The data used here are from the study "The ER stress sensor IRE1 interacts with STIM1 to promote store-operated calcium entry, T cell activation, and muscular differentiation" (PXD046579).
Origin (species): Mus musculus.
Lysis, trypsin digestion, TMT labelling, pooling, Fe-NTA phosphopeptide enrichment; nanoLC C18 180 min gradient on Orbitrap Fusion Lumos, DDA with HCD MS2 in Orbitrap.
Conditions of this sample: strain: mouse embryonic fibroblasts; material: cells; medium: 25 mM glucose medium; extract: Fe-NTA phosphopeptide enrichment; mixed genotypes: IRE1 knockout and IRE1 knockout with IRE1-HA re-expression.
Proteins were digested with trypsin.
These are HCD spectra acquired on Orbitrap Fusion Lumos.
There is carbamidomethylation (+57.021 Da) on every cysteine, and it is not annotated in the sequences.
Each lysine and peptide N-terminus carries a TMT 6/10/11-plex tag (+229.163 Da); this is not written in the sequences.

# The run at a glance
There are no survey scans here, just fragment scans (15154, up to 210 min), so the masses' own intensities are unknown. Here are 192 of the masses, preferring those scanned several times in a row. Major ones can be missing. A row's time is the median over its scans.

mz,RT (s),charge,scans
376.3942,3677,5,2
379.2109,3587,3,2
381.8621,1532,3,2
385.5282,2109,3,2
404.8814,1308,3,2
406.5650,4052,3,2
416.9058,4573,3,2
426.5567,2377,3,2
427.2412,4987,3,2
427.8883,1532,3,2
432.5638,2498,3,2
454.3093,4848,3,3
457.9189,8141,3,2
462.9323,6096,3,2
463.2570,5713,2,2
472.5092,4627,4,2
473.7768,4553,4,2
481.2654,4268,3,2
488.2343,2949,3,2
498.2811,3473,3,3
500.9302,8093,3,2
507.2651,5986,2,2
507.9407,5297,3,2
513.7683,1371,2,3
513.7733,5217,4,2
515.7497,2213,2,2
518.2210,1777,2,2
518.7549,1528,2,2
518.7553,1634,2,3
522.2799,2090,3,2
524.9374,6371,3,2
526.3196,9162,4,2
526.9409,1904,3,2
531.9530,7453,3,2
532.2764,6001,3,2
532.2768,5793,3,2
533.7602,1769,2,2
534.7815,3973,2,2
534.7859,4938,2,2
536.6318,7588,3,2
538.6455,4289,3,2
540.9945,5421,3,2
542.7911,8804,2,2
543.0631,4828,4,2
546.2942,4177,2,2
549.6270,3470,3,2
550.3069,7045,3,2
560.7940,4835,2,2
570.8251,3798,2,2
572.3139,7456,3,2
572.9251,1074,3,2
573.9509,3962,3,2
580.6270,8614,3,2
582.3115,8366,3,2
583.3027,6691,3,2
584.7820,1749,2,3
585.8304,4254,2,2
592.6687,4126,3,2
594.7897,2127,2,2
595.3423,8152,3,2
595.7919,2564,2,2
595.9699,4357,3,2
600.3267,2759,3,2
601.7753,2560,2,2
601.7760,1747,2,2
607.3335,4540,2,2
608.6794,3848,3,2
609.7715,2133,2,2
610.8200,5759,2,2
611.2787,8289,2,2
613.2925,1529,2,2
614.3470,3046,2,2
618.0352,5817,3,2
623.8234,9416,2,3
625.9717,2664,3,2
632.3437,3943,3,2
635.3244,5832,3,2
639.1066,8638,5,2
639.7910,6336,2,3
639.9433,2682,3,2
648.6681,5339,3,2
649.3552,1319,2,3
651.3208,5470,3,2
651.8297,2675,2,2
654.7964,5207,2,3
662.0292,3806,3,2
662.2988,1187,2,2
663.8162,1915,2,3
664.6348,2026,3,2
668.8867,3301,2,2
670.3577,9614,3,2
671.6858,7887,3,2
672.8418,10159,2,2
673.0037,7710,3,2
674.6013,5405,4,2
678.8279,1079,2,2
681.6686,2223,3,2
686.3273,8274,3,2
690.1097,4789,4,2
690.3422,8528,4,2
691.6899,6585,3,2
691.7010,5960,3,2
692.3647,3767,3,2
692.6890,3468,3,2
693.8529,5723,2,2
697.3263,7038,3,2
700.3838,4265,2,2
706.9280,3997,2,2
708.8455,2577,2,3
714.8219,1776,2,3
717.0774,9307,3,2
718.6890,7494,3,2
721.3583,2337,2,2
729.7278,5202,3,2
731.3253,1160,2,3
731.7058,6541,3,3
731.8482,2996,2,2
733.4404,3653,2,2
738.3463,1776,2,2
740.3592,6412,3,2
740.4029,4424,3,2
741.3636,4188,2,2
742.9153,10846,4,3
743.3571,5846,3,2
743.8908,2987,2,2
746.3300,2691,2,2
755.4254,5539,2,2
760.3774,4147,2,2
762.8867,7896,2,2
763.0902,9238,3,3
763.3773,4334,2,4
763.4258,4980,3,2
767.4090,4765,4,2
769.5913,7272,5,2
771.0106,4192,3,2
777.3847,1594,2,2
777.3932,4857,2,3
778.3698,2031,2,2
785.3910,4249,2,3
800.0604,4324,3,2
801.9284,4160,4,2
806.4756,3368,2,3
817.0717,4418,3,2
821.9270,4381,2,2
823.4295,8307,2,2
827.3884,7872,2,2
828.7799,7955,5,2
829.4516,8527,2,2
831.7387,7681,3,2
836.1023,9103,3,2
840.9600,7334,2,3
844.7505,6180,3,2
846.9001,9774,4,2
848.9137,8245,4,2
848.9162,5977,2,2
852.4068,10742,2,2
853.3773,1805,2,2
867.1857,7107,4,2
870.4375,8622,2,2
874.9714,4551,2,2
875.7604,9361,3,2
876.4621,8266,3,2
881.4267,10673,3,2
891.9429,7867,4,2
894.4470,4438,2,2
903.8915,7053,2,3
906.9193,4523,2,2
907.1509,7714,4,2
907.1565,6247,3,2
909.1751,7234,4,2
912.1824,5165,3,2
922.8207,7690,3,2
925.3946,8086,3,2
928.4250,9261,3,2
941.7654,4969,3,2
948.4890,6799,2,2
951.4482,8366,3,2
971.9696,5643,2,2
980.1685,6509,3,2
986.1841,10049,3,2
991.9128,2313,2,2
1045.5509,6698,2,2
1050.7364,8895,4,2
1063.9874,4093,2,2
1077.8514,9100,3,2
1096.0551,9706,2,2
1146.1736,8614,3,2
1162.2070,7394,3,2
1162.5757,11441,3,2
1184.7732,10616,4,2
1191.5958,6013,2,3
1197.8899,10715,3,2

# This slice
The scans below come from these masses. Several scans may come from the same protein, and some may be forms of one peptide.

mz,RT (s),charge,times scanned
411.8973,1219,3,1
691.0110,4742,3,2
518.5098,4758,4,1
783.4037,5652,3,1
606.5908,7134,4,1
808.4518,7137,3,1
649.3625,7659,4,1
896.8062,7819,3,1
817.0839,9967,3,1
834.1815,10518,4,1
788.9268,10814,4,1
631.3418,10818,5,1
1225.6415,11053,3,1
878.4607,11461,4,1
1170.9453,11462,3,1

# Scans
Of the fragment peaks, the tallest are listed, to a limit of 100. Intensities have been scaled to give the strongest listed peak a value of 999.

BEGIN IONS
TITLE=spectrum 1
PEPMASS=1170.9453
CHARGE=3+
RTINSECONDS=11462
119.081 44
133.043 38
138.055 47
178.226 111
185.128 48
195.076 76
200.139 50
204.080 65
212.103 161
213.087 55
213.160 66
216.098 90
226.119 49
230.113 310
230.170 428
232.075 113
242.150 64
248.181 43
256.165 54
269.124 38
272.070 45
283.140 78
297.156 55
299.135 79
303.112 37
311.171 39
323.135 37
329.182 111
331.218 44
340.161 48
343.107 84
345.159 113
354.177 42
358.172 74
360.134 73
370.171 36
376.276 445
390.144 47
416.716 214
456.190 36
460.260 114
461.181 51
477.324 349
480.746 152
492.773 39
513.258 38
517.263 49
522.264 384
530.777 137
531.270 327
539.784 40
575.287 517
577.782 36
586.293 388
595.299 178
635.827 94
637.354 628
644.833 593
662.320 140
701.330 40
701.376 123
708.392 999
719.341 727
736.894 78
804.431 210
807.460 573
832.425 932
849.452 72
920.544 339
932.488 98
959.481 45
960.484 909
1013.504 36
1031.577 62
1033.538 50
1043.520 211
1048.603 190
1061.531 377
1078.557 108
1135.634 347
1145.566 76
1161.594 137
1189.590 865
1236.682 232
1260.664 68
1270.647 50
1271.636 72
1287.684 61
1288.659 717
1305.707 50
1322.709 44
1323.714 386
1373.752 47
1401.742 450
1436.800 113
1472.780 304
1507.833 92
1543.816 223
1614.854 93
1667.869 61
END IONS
Peptide matches:
  TEDSGLQTQVIAAATQCALSTSQLVACTK [99%]
Ion assignments:
- imm. C(cam), 133.043
- internal IA, 185.128
- internal CA-CO, 204.080
- internal QT-H2O, 212.103
- internal VI, 213.160
- internal SQ, 216.098
- internal QT, 230.113
- cleaved tag, 230.170
- internal CA, 232.075
- internal LQ, 242.150
- internal IAA, 256.165
- internal TQV-H2O, 311.171
- internal TQV, 329.182
- b1+, 331.218
- internal QTQ-H2O, 340.161
- internal CAL, 345.159
- internal QTQ, 358.172
- internal QCA, 360.134
- y1+, 376.276
- internal TQC, 390.144
- b2+, 460.260
- internal ATQC, 461.181
- y2+, 477.324
- b3+, 575.287
- y3+, 637.354
- b4+, 662.320
- b5-H2O+, 701.330
- y4+, 708.392
- b5+, 719.341
- a6+, 804.431
- y5+, 807.460
- b6+, 832.425
- y6+, 920.544
- a7+, 932.488
- b7+, 960.484
- y7-NH3+, 1031.577
- a8+, 1033.538
- b8-H2O+, 1043.520
- y7+, 1048.603
- b8+, 1061.531
- y8+, 1135.634
- a9+, 1161.594
- b9+, 1189.590
- y9+, 1236.682
- a10+, 1260.664
- b10-H2O+, 1270.647
- b10-NH3+, 1271.636
- b10+, 1288.659
- y10-H2O+, 1305.707
- y10+, 1323.714
- a11+, 1373.752
- b11+, 1401.742
- y11+, 1436.800
- b12+, 1472.780
- y12+, 1507.833
- b13+, 1543.816
- b14+, 1614.854
- y13+, 1667.869

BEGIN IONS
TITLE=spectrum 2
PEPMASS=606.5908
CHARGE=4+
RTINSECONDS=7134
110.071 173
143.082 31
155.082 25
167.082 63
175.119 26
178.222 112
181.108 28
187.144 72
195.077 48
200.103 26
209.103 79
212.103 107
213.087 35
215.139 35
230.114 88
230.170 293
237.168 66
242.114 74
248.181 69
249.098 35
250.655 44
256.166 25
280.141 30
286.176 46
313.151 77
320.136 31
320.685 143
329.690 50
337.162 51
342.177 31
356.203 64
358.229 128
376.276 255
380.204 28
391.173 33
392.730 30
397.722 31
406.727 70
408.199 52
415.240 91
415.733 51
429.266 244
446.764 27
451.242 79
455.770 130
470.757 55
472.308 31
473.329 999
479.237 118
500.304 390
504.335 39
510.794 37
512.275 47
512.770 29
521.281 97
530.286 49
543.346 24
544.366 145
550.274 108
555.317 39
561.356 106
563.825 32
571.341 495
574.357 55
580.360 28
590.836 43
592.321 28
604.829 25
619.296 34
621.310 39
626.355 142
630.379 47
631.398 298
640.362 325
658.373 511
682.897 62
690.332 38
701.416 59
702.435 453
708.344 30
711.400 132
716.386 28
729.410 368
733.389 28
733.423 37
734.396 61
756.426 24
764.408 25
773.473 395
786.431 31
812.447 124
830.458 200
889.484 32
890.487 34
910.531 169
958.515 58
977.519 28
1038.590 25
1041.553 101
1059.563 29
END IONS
Peptide matches:
  QAAASATQTIAAAQHAASAPK [99%]
Ion assignments:
- imm. H, 110.071
- internal AA, 143.082
- internal HA-CO, 181.108
- internal TI-CO, 187.144
- internal AQ, 200.103
- internal HA, 209.103
- internal TQ-H2O, 212.103
- internal TI, 215.139
- internal TQ, 230.114
- cleaved tag, 230.170
- y2++, 237.168
- internal IAA, 256.166
- internal HAA, 280.141
- internal TIA, 286.176
- internal AQH, 337.162
- internal AAAQ, 342.177
- b1+, 358.229
- y1+, 376.276
- internal AAQH, 408.199
- b2+, 429.266
- y7-H2O++, 446.764
- y7++, 455.770
- a3+, 472.308
- y2+, 473.329
- b3+, 500.304
- y8-H2O++, 510.794
- a4+, 543.346
- y3+, 544.366
- y9++, 555.317
- b4+, 571.341
- y10++, 590.836
- y11++, 626.355
- a5+, 630.379
- y4+, 631.398
- b5-H2O+, 640.362
- b5+, 658.373
- y12++, 682.897
- a6+, 701.416
- y5+, 702.435
- b6-H2O+, 711.400
- b6+, 729.410
- y13++, 733.423
- y6+, 773.473
- b7-H2O+, 812.447
- b7+, 830.458
- y7+, 910.531
- b8+, 958.515
- y8+, 1038.590
- b9-H2O+, 1041.553
- b9+, 1059.563

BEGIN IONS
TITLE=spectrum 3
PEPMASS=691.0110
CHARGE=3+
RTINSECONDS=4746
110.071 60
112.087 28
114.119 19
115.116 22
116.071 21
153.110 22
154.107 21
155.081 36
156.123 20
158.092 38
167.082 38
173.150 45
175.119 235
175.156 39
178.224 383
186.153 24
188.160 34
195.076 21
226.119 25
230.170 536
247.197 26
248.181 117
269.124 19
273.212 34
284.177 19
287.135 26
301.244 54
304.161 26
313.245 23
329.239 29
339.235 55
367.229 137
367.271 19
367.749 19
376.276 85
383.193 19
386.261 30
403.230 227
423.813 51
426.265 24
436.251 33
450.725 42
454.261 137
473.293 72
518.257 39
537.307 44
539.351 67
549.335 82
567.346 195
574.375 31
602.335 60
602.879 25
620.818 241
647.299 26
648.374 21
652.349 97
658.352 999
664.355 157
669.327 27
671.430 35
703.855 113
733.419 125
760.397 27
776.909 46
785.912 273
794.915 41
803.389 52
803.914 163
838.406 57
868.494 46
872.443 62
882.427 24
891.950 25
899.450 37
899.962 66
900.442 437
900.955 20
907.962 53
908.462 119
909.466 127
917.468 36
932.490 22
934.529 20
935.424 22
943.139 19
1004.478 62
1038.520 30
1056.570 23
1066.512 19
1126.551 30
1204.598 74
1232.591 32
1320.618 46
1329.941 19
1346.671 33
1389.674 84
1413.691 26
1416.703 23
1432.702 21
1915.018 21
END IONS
Peptide matches:
  HSLPS(ph)PSRPGVEDVER [99%]
Ion assignments:
- imm. H, 110.071
- imm. R-NH3, 112.087
- internal PG, 155.081
- y1-NH3+, 158.092
- y1+, 175.119
- cleaved tag, 230.170
- b3++, 284.177
- y2-NH3+, 287.135
- y2+, 304.161
- a1+, 339.235
- b1+, 367.229
- internal PGVE, 383.193
- y3+, 403.230
- a2+, 426.265
- b2-H2O+, 436.251
- y8++, 450.725
- b2+, 454.261
- y4+, 518.257
- b8-H3PO4++, 537.307
- a3+, 539.351
- b3-H2O+, 549.335
- b3+, 567.346
- y11++, 620.818
- y5+, 647.299
- parent-H3PO4+++, 658.352
- b11-H2O++, 703.855
- b5-H3PO4+, 733.419
- y14-H3PO4++, 760.397
- b13-H3PO4++, 785.912
- y7+, 803.389
- y15-H3PO4++, 803.914
- y8-H2O+, 882.427
- b15-H3PO4++, 899.962
- y8+, 900.442
- y10-NH3+, 1126.551

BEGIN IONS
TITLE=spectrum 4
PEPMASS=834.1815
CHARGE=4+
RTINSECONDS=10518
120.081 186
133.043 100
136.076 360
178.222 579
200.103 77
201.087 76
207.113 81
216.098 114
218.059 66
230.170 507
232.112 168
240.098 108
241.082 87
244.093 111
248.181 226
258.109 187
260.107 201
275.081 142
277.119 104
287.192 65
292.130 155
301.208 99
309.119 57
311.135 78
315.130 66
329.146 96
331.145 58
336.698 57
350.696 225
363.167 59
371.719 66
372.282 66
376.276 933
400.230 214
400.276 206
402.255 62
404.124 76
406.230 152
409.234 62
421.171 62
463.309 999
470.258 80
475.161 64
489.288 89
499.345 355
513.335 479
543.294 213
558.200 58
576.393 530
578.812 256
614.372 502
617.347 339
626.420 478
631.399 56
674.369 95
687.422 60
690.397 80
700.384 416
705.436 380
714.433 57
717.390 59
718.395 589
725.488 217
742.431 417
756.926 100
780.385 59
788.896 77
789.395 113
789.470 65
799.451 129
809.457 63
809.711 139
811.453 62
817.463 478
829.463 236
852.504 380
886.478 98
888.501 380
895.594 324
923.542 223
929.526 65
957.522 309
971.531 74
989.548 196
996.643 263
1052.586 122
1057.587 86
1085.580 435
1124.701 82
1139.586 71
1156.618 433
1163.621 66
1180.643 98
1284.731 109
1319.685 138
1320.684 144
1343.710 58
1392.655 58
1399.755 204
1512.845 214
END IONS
Peptide matches:
  ATSQTVATCGGEAVCVIDCQTGLVLHK [99%]
Ion assignments:
- imm. C(cam), 133.043
- cleaved tag, 230.170
- internal GEA-H2O, 240.098
- internal GGE, 244.093
- internal GEA, 258.109
- internal CGG, 275.081
- b1+, 301.208
- internal GGEA, 315.130
- internal AVC, 331.145
- y1+, 376.276
- b2+, 402.255
- internal DCQ, 404.124
- b3+, 489.288
- y2+, 513.335
- b4+, 617.347
- y3+, 626.420
- a5+, 690.397
- y10++, 700.384
- b5+, 718.395
- y4+, 725.488
- y11++, 756.926
- a6+, 789.470
- b6-H2O+, 799.451
- b6+, 817.463
- y13++, 886.478
- b7+, 888.501
- y6+, 895.594
- y15++, 971.531
- b8+, 989.548
- y7+, 996.643
- y8+, 1124.701
- y9+, 1284.731
- b12+, 1392.655
- y10+, 1399.755
- y11+, 1512.845
Probably mixed in: GIVDQSQQAYQEAFEISK (3+), giving b2+ 400.276, y2+ 463.309, b3+ 499.345, y3+ 576.393, b4+ 614.372, y4+ 705.436, b5+ 742.431, b6+ 829.463, y5+ 852.504, y6+ 923.542, b7+ 957.522, y7+ 1052.586, b8+ 1085.580, b9+ 1156.618, y8+ 1180.643, b10+ 1319.685, y9+ 1343.710

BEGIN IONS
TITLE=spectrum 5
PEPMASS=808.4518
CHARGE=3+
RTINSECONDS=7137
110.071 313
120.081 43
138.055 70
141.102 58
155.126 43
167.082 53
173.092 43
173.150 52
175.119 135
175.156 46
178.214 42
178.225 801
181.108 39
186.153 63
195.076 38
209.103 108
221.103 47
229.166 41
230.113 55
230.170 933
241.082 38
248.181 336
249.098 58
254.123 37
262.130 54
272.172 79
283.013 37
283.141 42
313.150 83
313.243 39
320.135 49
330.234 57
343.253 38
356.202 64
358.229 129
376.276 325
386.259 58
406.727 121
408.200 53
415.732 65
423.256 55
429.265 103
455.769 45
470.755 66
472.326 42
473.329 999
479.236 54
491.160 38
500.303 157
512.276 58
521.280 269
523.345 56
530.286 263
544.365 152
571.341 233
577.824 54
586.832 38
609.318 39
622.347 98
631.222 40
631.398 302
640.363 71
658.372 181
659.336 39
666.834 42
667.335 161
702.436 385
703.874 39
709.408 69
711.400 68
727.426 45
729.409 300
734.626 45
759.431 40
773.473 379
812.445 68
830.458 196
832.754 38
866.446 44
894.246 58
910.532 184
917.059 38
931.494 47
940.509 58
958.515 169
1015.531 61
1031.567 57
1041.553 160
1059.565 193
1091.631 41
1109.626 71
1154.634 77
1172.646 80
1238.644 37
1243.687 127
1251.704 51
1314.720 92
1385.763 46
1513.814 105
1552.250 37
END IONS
Same neutral mass as scan 2, in a different charge state and at about the same time. Recurring here: that scan's y1+, y2+, y3+, y4+, y5+, y6+, y7+ and y7++.
Peptide matches:
  QAAASATQTIAAAQHAASAPK [99%]
Ion assignments:
- imm. H, 110.071
- internal AT, 173.092
- internal HA-CO, 181.108
- internal HA, 209.103
- internal TQ, 230.113
- cleaved tag, 230.170
- a1+, 330.234
- b1+, 358.229
- y1+, 376.276
- internal AAQH, 408.200
- b2+, 429.265
- y7++, 455.769
- y2+, 473.329
- b3+, 500.303
- y3+, 544.365
- b4+, 571.341
- y4+, 631.398
- b5-H2O+, 640.363
- b5+, 658.372
- y5+, 702.436
- b6-H2O+, 711.400
- b6+, 729.409
- y6+, 773.473
- b7-H2O+, 812.445
- b7+, 830.458
- y7+, 910.532
- b18-H2O++, 931.494
- b8+, 958.515
- b20-H2O++, 1015.531
- a9+, 1031.567
- b9-H2O+, 1041.553
- b9+, 1059.565
- y9+, 1109.626
- b10-H2O+, 1154.634
- b10+, 1172.646
- b11+, 1243.687
- y11+, 1251.704
- b12+, 1314.720
- b13+, 1385.763
- b14+, 1513.814

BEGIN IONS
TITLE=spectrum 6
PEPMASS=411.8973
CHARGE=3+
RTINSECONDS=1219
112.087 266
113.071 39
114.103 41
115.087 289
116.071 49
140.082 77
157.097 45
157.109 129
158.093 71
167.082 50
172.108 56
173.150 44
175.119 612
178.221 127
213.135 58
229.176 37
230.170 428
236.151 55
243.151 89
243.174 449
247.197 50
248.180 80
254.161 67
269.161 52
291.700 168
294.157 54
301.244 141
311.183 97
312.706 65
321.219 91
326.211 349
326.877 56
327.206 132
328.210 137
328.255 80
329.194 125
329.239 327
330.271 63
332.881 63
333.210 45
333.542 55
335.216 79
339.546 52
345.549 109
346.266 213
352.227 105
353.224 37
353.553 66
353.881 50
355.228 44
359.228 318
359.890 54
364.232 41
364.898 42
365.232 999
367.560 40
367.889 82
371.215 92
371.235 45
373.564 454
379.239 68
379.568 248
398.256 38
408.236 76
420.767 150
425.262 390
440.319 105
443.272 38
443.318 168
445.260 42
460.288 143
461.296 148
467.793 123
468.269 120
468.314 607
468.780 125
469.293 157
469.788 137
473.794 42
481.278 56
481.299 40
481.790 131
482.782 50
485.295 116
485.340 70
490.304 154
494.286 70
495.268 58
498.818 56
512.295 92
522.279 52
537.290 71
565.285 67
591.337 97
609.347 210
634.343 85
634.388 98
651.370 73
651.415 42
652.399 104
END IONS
Peptide matches:
  VRPS(ph)PGRR [99%]
Ion assignments:
- imm. R-NH3, 112.087
- y1-H2O+, 157.109
- y1-NH3+, 158.093
- y1+, 175.119
- cleaved tag, 230.170
- y4++, 243.151
- b2++, 243.174
- b3++, 291.700
- a1+, 301.244
- internal PGR, 311.183
- b4-H3PO4++, 326.211
- b1+, 329.239
- y3-NH3+, 371.215
- parent-H3PO4+++, 379.239
- y4-NH3+, 468.269
- b2-NH3+, 468.314
- b7-H3PO4++, 481.299
- y4+, 485.295
- b2+, 485.340
- y6-H3PO4+, 651.370
- b4-H3PO4+, 651.415

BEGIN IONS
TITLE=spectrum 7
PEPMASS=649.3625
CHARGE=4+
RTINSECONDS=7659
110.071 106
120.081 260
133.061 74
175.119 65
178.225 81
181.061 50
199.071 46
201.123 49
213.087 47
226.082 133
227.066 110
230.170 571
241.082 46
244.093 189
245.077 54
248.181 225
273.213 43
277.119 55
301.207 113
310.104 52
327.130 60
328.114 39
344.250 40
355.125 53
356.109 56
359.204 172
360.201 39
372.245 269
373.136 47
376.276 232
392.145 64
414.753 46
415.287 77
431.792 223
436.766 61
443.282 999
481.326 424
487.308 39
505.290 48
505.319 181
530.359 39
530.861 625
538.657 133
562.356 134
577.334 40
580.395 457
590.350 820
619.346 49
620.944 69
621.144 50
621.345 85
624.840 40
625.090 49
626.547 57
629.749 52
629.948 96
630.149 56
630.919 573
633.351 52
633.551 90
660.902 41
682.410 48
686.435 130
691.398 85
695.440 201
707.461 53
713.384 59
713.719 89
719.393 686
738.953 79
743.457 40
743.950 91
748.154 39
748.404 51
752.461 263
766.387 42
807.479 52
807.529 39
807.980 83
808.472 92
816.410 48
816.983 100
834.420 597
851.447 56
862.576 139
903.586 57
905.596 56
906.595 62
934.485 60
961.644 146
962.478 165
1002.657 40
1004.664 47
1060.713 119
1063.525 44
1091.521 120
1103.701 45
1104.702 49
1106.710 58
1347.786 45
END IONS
Peptide matches:
  AAAFEDQENETVVVKEK [99%]
Ion assignments:
- imm. F, 120.081
- internal TV, 201.123
- internal ED-H2O, 227.066
- cleaved tag, 230.170
- internal DQ, 244.093
- internal ED, 245.077
- a1+, 273.213
- internal FE, 277.119
- b1+, 301.207
- a2+, 344.250
- internal EDQ-H2O, 355.125
- b2+, 372.245
- internal EDQ, 373.136
- y1+, 376.276
- internal FED, 392.145
- a3+, 415.287
- y3++, 431.792
- b3+, 443.282
- y4++, 481.326
- y2-H2O+, 487.308
- y2+, 505.319
- y5++, 530.861
- a4+, 562.356
- y6++, 580.395
- b4+, 590.350
- y7++, 630.919
- y8-H2O++, 686.435
- a5+, 691.398
- y8++, 695.440
- b5+, 719.393
- y9-H2O++, 743.457
- y9-NH3++, 743.950
- y9++, 752.461
- y10-H2O++, 807.980
- y10-NH3++, 808.472
- b6-H2O+, 816.410
- y10++, 816.983
- b6+, 834.420
- y3+, 862.576
- a7+, 934.485
- y4+, 961.644
- b7+, 962.478
- y5+, 1060.713
- a8+, 1063.525
- b8+, 1091.521

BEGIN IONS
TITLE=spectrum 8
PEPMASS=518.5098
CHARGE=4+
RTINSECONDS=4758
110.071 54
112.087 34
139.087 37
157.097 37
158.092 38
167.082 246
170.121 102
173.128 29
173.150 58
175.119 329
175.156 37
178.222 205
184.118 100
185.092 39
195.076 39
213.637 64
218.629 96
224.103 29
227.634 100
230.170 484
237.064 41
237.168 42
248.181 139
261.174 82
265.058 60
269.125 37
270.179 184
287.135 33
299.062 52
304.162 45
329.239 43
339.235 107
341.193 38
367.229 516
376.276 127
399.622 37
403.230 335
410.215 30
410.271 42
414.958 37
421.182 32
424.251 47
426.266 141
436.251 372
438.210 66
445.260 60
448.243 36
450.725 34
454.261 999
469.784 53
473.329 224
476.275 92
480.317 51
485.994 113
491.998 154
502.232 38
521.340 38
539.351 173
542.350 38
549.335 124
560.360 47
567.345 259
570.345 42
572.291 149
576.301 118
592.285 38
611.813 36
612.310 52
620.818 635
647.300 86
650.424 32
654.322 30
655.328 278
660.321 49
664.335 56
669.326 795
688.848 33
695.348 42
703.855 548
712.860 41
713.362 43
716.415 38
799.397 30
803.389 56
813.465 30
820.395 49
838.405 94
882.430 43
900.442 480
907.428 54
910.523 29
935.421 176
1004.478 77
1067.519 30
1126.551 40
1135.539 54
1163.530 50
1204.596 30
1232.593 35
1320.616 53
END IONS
The same neutral mass as scan 3, in a different charge state and at about the same time. The peaks in common include that scan's y1+, y2+, y3+, y5+, y7+, y8+, y8++ and y11++.
Peptide matches:
  HSLPS(ph)PSRPGVEDVER [99%]
Ion assignments:
- imm. H, 110.071
- imm. R-NH3, 112.087
- internal GV, 157.097
- y1-NH3+, 158.092
- internal PS-H2O, 167.082
- y1+, 175.119
- b1++, 184.118
- internal PS, 185.092
- b2-H2O++, 218.629
- b2++, 227.634
- cleaved tag, 230.170
- internal PS(ph)-CO, 237.064
- internal PS(ph), 265.058
- y2-NH3+, 287.135
- y2+, 304.162
- a1+, 339.235
- internal PSR, 341.193
- b1+, 367.229
- y3+, 403.230
- a2+, 426.266
- b2-H2O+, 436.251
- y8++, 450.725
- b2+, 454.261
- y13+++, 502.232
- a3+, 539.351
- b3-H2O+, 549.335
- b3+, 567.345
- y10++, 572.291
- y11-H2O++, 611.813
- y11-NH3++, 612.310
- y11++, 620.818
- y5+, 647.300
- b10-H2O++, 654.322
- y12-H3PO4++, 655.328
- b11-H2O++, 703.855
- b11++, 712.860
- b11++ M+1, 713.362
- y7+, 803.389
- y8-H2O+, 882.430
- y8+, 900.442
- y10-NH3+, 1126.551

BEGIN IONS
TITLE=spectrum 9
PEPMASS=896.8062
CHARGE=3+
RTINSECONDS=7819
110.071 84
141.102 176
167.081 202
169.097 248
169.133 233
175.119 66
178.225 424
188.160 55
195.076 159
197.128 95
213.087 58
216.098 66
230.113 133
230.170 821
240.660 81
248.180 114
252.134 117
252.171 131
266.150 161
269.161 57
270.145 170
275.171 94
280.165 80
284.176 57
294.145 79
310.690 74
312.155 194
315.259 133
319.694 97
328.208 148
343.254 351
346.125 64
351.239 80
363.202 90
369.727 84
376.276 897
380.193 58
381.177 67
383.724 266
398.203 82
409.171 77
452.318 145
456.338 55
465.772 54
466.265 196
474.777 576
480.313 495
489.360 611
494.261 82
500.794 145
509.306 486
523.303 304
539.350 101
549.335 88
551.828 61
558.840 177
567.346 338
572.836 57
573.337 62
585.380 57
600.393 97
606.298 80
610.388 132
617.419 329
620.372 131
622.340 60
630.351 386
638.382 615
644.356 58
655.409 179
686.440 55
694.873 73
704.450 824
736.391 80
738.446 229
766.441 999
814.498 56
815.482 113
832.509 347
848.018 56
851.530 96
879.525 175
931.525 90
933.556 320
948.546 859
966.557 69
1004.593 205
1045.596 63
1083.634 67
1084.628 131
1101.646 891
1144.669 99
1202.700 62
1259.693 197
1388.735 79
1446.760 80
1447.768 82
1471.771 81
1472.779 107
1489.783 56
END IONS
Peptide matches:
  LHSAQLS(ph)PVDETPATQSQLK [99%]
Ion assignments:
- imm. H, 110.071
- internal PA-CO, 141.102
- internal PA, 169.097
- internal PV-CO, 169.133
- internal PV, 197.128
- internal QS, 216.098
- internal TQ, 230.113
- cleaved tag, 230.170
- b2++, 240.660
- internal TPA-H2O, 252.134
- internal TPA, 270.145
- b3-H2O++, 275.171
- b3++, 284.176
- b4-H2O++, 310.690
- internal PVD, 312.155
- a1+, 315.259
- b4++, 319.694
- b1+, 343.254
- internal DET, 346.125
- y1+, 376.276
- b5++, 383.724
- internal PATQ, 398.203
- a2+, 452.318
- b7-H3PO4++, 474.777
- b2+, 480.313
- y2+, 489.360
- b8-H3PO4++, 523.303
- a3+, 539.350
- b3-H2O+, 549.335
- b3+, 567.346
- b9-H3PO4++, 572.836
- b9-H3PO4++ M+1, 573.337
- y3-NH3+, 600.393
- a4+, 610.388
- y3+, 617.419
- b4-H2O+, 620.372
- b10-H3PO4++, 630.351
- b4+, 638.382
- y4-H2O+, 686.440
- b11-H3PO4++, 694.873
- y4+, 704.450
- a5+, 738.446
- b5+, 766.441
- y5-H2O+, 814.498
- y5-NH3+, 815.482
- y5+, 832.509
- a6+, 851.530
- b6+, 879.525
- y6+, 933.556
- b7-H3PO4+, 948.546
- y7+, 1004.593
- b8-H3PO4+, 1045.596
- y8-H2O+, 1083.634
- y8-NH3+, 1084.628
- y8+, 1101.646
- b9-H3PO4+, 1144.669
- y9+, 1202.700
- b10-H3PO4+, 1259.693
- b11-H3PO4+, 1388.735
- y11+, 1446.760
- y11+ M+1, 1447.768
- b12-H3PO4+, 1489.783

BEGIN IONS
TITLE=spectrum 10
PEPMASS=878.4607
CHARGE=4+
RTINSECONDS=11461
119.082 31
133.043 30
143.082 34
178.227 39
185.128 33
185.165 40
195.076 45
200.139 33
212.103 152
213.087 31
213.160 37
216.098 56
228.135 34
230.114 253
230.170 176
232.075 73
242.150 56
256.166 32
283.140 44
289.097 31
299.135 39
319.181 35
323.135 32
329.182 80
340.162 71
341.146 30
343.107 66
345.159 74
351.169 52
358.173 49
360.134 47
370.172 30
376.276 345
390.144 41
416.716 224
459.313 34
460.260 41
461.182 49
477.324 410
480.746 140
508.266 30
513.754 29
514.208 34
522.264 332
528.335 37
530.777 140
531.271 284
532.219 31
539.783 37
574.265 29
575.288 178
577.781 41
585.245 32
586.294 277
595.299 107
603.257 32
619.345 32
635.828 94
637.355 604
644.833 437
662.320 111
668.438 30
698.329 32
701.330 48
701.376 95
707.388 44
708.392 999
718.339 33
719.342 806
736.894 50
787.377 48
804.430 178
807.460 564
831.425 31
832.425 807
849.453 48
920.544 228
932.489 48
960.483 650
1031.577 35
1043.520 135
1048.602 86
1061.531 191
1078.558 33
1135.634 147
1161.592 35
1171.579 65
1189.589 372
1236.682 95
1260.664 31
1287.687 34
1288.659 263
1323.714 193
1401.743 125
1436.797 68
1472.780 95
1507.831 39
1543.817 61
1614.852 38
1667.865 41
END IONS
Same neutral mass as scan 1, in a different charge state and at about the same time. Recurring here: that scan's y6+, y7+, y8+, y9+, y10+, y11+, y12+ and y13+.
Peptide matches:
  TEDSGLQTQVIAAATQCALSTSQLVACTK [99%]
Ion assignments:
- imm. C(cam), 133.043
- internal AA, 143.082
- internal IA, 185.128
- internal VI-CO, 185.165
- internal QV-CO, 200.139
- internal QT-H2O, 212.103
- internal VI, 213.160
- internal SQ, 216.098
- internal QV, 228.135
- internal QT, 230.114
- cleaved tag, 230.170
- internal CA, 232.075
- internal LQ, 242.150
- internal IAA, 256.166
- internal QC, 289.097
- y3++, 319.181
- internal TQV, 329.182
- internal QTQ-H2O, 340.162
- internal CAL, 345.159
- internal QTQ, 358.173
- internal QCA, 360.134
- y1+, 376.276
- internal TQC, 390.144
- y2-H2O+, 459.313
- b2+, 460.260
- internal ATQC, 461.182
- y2+, 477.324
- b3+, 575.288
- y3-H2O+, 619.345
- y3+, 637.355
- b4+, 662.320
- b5-H2O+, 701.330
- y4+, 708.392
- b5+, 719.342
- a6+, 804.430
- y5+, 807.460
- b6+, 832.425
- y6+, 920.544
- a7+, 932.489
- b7+, 960.483
- y7-NH3+, 1031.577
- b8-H2O+, 1043.520
- y7+, 1048.602
- b8+, 1061.531
- y8+, 1135.634
- a9+, 1161.592
- b9-H2O+, 1171.579
- b9+, 1189.589
- y9+, 1236.682
- a10+, 1260.664
- b10+, 1288.659
- y10+, 1323.714
- b11+, 1401.743
- y11+, 1436.797
- b12+, 1472.780
- y12+, 1507.831
- b13+, 1543.817
- b14+, 1614.852
- y13+, 1667.865

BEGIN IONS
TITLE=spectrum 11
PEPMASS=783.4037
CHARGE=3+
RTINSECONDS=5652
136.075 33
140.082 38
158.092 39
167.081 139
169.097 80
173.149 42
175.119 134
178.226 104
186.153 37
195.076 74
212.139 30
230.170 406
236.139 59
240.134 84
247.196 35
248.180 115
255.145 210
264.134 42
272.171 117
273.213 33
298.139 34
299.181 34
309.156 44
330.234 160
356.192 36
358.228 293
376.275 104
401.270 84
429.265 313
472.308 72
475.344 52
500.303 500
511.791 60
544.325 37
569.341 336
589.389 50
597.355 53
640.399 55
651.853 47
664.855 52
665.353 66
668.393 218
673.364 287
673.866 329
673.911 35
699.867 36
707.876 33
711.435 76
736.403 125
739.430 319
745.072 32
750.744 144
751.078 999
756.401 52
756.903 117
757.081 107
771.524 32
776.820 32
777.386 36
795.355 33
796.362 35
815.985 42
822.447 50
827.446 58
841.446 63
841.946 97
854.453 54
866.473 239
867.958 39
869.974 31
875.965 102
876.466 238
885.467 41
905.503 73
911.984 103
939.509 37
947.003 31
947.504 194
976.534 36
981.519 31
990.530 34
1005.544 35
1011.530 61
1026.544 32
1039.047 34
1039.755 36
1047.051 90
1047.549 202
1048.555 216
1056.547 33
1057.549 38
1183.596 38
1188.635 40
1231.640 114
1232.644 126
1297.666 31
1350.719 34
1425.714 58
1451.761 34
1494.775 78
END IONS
Peptide matches:
  QAAPAAPS(ph)PPERPAEPVTPR [99%]
Ion assignments:
- y1-NH3+, 158.092
- internal AP, 169.097
- y1+, 175.119
- cleaved tag, 230.170
- internal AAP, 240.134
- y2-NH3+, 255.145
- y2+, 272.171
- internal PAE, 298.139
- a1+, 330.234
- y3-NH3+, 356.192
- b1+, 358.228
- a2+, 401.270
- b2+, 429.265
- a3+, 472.308
- b3+, 500.303
- y9++, 511.791
- y5+, 569.341
- b4+, 597.355
- a5+, 640.399
- y12-NH3++, 664.855
- y12-NH3++ M+1, 665.353
- b5+, 668.393
- y12++, 673.364
- y12++ M+1, 673.866
- y13-H3PO4++, 707.876
- a6+, 711.435
- b6+, 739.430
- parent-H3PO4+++, 750.744
- y14-H3PO4++, 756.401
- y16-H3PO4++, 827.446
- b15-H3PO4++, 841.446
- b15-H3PO4++ M+1, 841.946
- y8+, 866.473
- y17-H3PO4++, 875.965
- b8-H3PO4+, 905.503
- b17-H3PO4++, 939.509
- y19-H3PO4++, 947.003
- y9-NH3+, 1005.544
- y11-NH3+, 1231.640
- y11-NH3+ M+1, 1232.644

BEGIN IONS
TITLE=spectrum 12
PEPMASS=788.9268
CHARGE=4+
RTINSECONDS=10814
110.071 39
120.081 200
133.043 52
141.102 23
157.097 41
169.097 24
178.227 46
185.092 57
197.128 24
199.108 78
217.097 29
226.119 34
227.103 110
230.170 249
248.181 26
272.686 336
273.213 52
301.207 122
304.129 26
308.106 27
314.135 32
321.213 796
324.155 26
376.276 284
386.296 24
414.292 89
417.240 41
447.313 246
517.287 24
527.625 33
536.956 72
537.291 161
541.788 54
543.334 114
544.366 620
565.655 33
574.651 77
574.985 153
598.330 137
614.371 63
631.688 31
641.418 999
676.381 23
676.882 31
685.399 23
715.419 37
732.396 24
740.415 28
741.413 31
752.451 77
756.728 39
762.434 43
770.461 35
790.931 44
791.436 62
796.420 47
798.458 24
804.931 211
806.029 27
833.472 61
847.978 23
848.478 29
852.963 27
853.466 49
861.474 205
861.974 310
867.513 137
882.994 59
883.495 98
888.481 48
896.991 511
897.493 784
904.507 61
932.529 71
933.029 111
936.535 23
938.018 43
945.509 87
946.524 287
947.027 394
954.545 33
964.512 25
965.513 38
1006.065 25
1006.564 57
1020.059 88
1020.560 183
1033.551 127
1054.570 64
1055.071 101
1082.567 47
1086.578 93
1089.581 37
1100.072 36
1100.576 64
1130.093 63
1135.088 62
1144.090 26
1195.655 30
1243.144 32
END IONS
Peptide matches:
  ALEATTEHIRQELAVFCSPEPPAK [99%]
Ion assignments:
- imm. H, 110.071
- imm. F, 120.081
- imm. C(cam), 133.043
- internal PA-CO, 141.102
- internal SP-CO, 157.097
- internal PA, 169.097
- internal SP, 185.092
- internal PE-CO, 199.108
- internal PE, 227.103
- cleaved tag, 230.170
- y3++, 272.686
- a1+, 273.213
- b1+, 301.207
- internal FC, 308.106
- internal SPE, 314.135
- y4++, 321.213
- internal PEP, 324.155
- y1+, 376.276
- a2+, 386.296
- b2+, 414.292
- y2+, 447.313
- b12+++, 536.956
- b8++, 541.788
- b3+, 543.334
- y3+, 544.366
- b13+++, 574.651
- b13+++ M+1, 574.985
- b9++, 598.330
- b4+, 614.371
- y4+, 641.418
- b10++, 676.381
- b10++ M+1, 676.882
- b5+, 715.419
- b11++, 740.415
- y5-H2O+, 752.451
- y5+, 770.461
- b12-NH3++, 796.420
- b6-H2O+, 798.458
- b12++, 804.931
- b13-NH3++, 852.963
- b13-NH3++ M+1, 853.466
- b13++, 861.474
- b13++ M+1, 861.974
- y6+, 867.513
- b14-NH3++, 888.481
- b14++, 896.991
- b14++ M+1, 897.493
- y7-H2O+, 936.535
- b15-NH3++, 938.018
- b7+, 945.509
- b15++, 946.524
- b15++ M+1, 947.027
- y7+, 954.545
- b16++, 1020.059
- b16++ M+1, 1020.560
- a8+, 1054.570
- b8+, 1082.567
- b17++, 1100.072
- b17++ M+1, 1100.576
- b18-NH3++, 1135.088
- b9+, 1195.655

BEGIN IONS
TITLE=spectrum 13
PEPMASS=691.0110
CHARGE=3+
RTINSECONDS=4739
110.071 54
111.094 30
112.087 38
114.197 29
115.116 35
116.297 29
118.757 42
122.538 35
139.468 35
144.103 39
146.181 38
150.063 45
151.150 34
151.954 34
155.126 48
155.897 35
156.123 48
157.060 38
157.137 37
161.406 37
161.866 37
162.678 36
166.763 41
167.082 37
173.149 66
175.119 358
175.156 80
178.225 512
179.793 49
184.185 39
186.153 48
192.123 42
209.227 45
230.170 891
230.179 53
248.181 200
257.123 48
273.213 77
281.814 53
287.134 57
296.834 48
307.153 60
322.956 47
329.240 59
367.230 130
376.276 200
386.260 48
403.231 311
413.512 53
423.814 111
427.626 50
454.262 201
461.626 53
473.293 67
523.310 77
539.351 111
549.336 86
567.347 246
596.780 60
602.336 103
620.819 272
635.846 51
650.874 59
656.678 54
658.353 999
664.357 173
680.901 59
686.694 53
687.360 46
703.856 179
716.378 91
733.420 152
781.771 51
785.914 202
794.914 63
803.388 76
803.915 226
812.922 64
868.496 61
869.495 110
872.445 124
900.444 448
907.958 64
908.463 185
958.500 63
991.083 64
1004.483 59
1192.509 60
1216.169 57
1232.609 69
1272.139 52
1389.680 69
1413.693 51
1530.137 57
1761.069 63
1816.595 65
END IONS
The same precursor as scan 3 and at about the same time. Shared peaks include scan 3's b1+, b2+, b3+, y1+, y3+, y7+, y8+ and y11++.
Peptide matches:
  HSLPS(ph)PSRPGVEDVER [98%]
Ion assignments:
- imm. H, 110.071
- imm. R-NH3, 112.087
- y1+, 175.119
- cleaved tag, 230.170
- y2-NH3+, 287.134
- b1+, 367.230
- y3+, 403.231
- b2+, 454.262
- a3+, 539.351
- b3-H2O+, 549.336
- b3+, 567.347
- y11++, 620.819
- parent-H3PO4+++, 658.353
- b11-H2O++, 703.856
- b5-H3PO4+, 733.420
- b13-H3PO4++, 785.914
- y7+, 803.388
- y15-H3PO4++, 803.915
- y8+, 900.444

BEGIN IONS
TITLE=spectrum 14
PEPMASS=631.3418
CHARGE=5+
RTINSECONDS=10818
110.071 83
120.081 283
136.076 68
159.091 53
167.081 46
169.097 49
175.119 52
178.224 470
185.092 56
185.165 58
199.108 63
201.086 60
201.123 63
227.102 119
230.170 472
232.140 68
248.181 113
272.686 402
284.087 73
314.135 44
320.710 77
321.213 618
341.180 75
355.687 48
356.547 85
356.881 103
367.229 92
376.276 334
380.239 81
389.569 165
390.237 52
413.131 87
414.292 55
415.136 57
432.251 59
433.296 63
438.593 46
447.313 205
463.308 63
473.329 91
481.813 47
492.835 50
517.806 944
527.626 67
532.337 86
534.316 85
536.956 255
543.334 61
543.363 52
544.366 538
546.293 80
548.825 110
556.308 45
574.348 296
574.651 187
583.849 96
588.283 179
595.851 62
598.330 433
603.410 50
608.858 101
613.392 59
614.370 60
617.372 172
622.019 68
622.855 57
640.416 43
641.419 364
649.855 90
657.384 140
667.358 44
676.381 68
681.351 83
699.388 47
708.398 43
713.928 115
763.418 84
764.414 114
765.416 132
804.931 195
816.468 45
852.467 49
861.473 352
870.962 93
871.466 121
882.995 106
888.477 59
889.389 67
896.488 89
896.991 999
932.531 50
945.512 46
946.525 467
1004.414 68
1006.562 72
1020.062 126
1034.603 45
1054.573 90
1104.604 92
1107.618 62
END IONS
The same neutral mass as scan 12, at another charge and at about the same time. Recurring here: that scan's b15++, b16++, y1+, y2+, y3+, y3++, y4+ and y4++.
Peptide matches:
  ALEATTEHIRQELAVFCSPEPPAK [99%]
Ion assignments:
- imm. H, 110.071
- imm. F, 120.081
- internal SP-H2O, 167.081
- internal PA, 169.097
- internal SP, 185.092
- internal PE-CO, 199.108
- internal EA, 201.086
- internal PE, 227.102
- cleaved tag, 230.170
- y3++, 272.686
- internal SPE, 314.135
- y4++, 321.213
- y1+, 376.276
- b2+, 414.292
- y2+, 447.313
- b12+++, 536.956
- b3+, 543.334
- y3+, 544.366
- b13+++, 574.651
- b9++, 598.330
- b4+, 614.370
- y4+, 641.419
- b10++, 676.381
- y12-NH3++, 764.414
- b12++, 804.931
- b6+, 816.468
- b13-H2O++, 852.467
- b13++, 861.473
- b14-NH3++, 888.477
- b14++, 896.991
- b7+, 945.512
- b15++, 946.525
- b16++, 1020.062
- y17++, 1104.604

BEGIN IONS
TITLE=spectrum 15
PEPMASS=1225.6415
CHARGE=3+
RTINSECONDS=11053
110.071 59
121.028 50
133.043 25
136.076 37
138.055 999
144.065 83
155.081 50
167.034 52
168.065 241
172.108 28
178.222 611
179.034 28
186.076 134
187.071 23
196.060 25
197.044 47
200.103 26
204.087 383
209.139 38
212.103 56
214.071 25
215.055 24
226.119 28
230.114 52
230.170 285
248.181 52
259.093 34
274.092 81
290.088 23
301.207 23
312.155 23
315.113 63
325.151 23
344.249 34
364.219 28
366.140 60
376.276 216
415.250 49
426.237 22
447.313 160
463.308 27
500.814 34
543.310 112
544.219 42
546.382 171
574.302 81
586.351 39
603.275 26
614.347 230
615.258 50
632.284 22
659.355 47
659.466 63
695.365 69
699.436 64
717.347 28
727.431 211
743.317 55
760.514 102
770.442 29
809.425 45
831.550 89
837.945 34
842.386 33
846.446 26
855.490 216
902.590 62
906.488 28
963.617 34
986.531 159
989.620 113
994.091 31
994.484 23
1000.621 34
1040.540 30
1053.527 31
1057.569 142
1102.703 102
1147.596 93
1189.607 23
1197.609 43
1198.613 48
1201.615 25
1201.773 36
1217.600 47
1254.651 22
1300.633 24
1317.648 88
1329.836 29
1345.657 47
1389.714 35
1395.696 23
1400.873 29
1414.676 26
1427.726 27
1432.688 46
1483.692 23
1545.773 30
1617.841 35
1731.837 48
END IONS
Peptide matches:
  ANQAIQMACQSLGEPGCTQAQVLSAATIVAK [99%]
Ion assignments:
- imm. C(cam), 133.043
- internal SAA-H2O, 212.103
- internal SAA, 230.114
- cleaved tag, 230.170
- b1+, 301.207
- internal PGC, 315.113
- y1+, 376.276
- b2+, 415.250
- y2+, 447.313
- b3+, 543.310
- internal PGCTQ, 544.219
- y3+, 546.382
- a4+, 586.351
- b4+, 614.347
- internal PGCTQA, 615.258
- y4+, 659.466
- a5+, 699.436
- b5+, 727.431
- y5+, 760.514
- y6+, 831.550
- b6+, 855.490
- y7+, 902.590
- b7+, 986.531
- y8+, 989.620
- b8-NH3+, 1040.540
- b8+, 1057.569
- y9+, 1102.703
- a9+, 1189.607
- y10+, 1201.773
- b9+, 1217.600
- y11+, 1329.836
- b10+, 1345.657
- y12+, 1400.873
- b11-H2O+, 1414.676
- b11+, 1432.688
- b12+, 1545.773
- b14+, 1731.837

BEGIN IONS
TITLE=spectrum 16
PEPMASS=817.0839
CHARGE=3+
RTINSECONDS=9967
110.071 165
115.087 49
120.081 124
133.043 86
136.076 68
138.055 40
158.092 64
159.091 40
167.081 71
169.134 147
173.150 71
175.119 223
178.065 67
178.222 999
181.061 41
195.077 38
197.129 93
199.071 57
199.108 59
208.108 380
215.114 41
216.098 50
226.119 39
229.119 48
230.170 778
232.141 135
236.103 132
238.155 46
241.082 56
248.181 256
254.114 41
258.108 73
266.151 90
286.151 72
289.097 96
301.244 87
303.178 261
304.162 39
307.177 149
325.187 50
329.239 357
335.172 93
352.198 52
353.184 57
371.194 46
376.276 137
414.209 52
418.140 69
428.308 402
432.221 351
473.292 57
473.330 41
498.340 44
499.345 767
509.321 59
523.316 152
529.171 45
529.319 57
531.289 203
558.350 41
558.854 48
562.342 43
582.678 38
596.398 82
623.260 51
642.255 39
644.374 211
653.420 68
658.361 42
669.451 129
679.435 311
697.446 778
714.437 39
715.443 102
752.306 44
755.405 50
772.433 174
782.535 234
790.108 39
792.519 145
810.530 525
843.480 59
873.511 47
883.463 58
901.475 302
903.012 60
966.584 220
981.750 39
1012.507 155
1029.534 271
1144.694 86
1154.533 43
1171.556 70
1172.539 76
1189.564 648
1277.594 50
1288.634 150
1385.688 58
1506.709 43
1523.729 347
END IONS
Peptide matches:
  VVAPTISS(ph)PVCQEQLVEAGR [85%]
  VVAPTIS(ph)SPVCQEQLVEAGR [15%]
Ion assignments (first sequence):
- imm. C(cam), 133.043
- y1-NH3+, 158.092
- internal PV-CO, 169.134
- y1+, 175.119
- internal PV, 197.129
- internal PT, 199.108
- y2-NH3+, 215.114
- internal VE, 229.119
- cleaved tag, 230.170
- y2+, 232.141
- internal QE, 258.108
- y5++, 266.151
- y3-NH3+, 286.151
- internal CQ, 289.097
- a1+, 301.244
- y3+, 303.178
- b1+, 329.239
- internal EQL-H2O, 353.184
- internal EQL, 371.194
- y4-H2O+, 414.209
- internal CQE, 418.140
- b2+, 428.308
- y4+, 432.221
- b3+, 499.345
- y5+, 531.289
- b4+, 596.398
- y6+, 644.374
- a5+, 669.451
- b5-H2O+, 679.435
- b5+, 697.446
- y7-NH3+, 755.405
- y7+, 772.433
- a6+, 782.535
- b6-H2O+, 792.519
- b6+, 810.530
- y8-H2O+, 883.463
- y8+, 901.475
- b8-H3PO4+, 966.584
- y9-NH3+, 1012.507
- y9+, 1029.534
- y10-H2O+, 1171.556
- y10-NH3+, 1172.539
- y10+, 1189.564
- y11+, 1288.634
- y12+, 1385.688

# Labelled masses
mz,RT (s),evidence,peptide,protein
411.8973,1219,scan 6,VRPS(ph)PGRR,Cenpu
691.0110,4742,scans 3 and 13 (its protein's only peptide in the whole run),HSLPS(ph)PSRPGVEDVER,Cenpt (rests on one peptide)
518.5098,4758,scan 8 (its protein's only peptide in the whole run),HSLPS(ph)PSRPGVEDVER,Cenpt (rests on one peptide)
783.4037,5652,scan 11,QAAPAAPS(ph)PPERPAEPVTPR,Cenpu
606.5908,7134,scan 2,QAAASATQTIAAAQHAASAPK,Tln1
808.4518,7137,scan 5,QAAASATQTIAAAQHAASAPK,Tln1
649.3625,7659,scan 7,AAAFEDQENETVVVKEK,Tln1
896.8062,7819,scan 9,LHSAQLS(ph)PVDETPATQSQLK,Cenpu
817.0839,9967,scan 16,VVAPTISS(ph)PVCQEQLVEAGR (site uncertain),Tln1
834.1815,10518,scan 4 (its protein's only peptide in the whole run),ATSQTVATCGGEAVCVIDCQTGLVLHK,LRWD1 (rests on one peptide)
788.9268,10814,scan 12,ALEATTEHIRQELAVFCSPEPPAK,Tln1
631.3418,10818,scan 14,ALEATTEHIRQELAVFCSPEPPAK,Tln1
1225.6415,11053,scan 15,ANQAIQMACQSLGEPGCTQAQVLSAATIVAK,Tln1
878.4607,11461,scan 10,TEDSGLQTQVIAAATQCALSTSQLVACTK,Tln1
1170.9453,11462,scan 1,TEDSGLQTQVIAAATQCALSTSQLVACTK,Tln1

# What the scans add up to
- Scans 1, 2, 5, 7, 10, 12, 14, 15 and 16: 6 peptides of Talin-1 (Tln1, P26039). These scans cover residues 693-741, 923-943, 1470-1500, 2145-2168 and 2477-2493 of its 2541 residues.
- Scans 6, 9 and 11: 3 peptides of Centromere protein U (Cenpu, Q8C4M7). These scans cover residues 157-176, 180-199 and 204-211 of its 410 residues.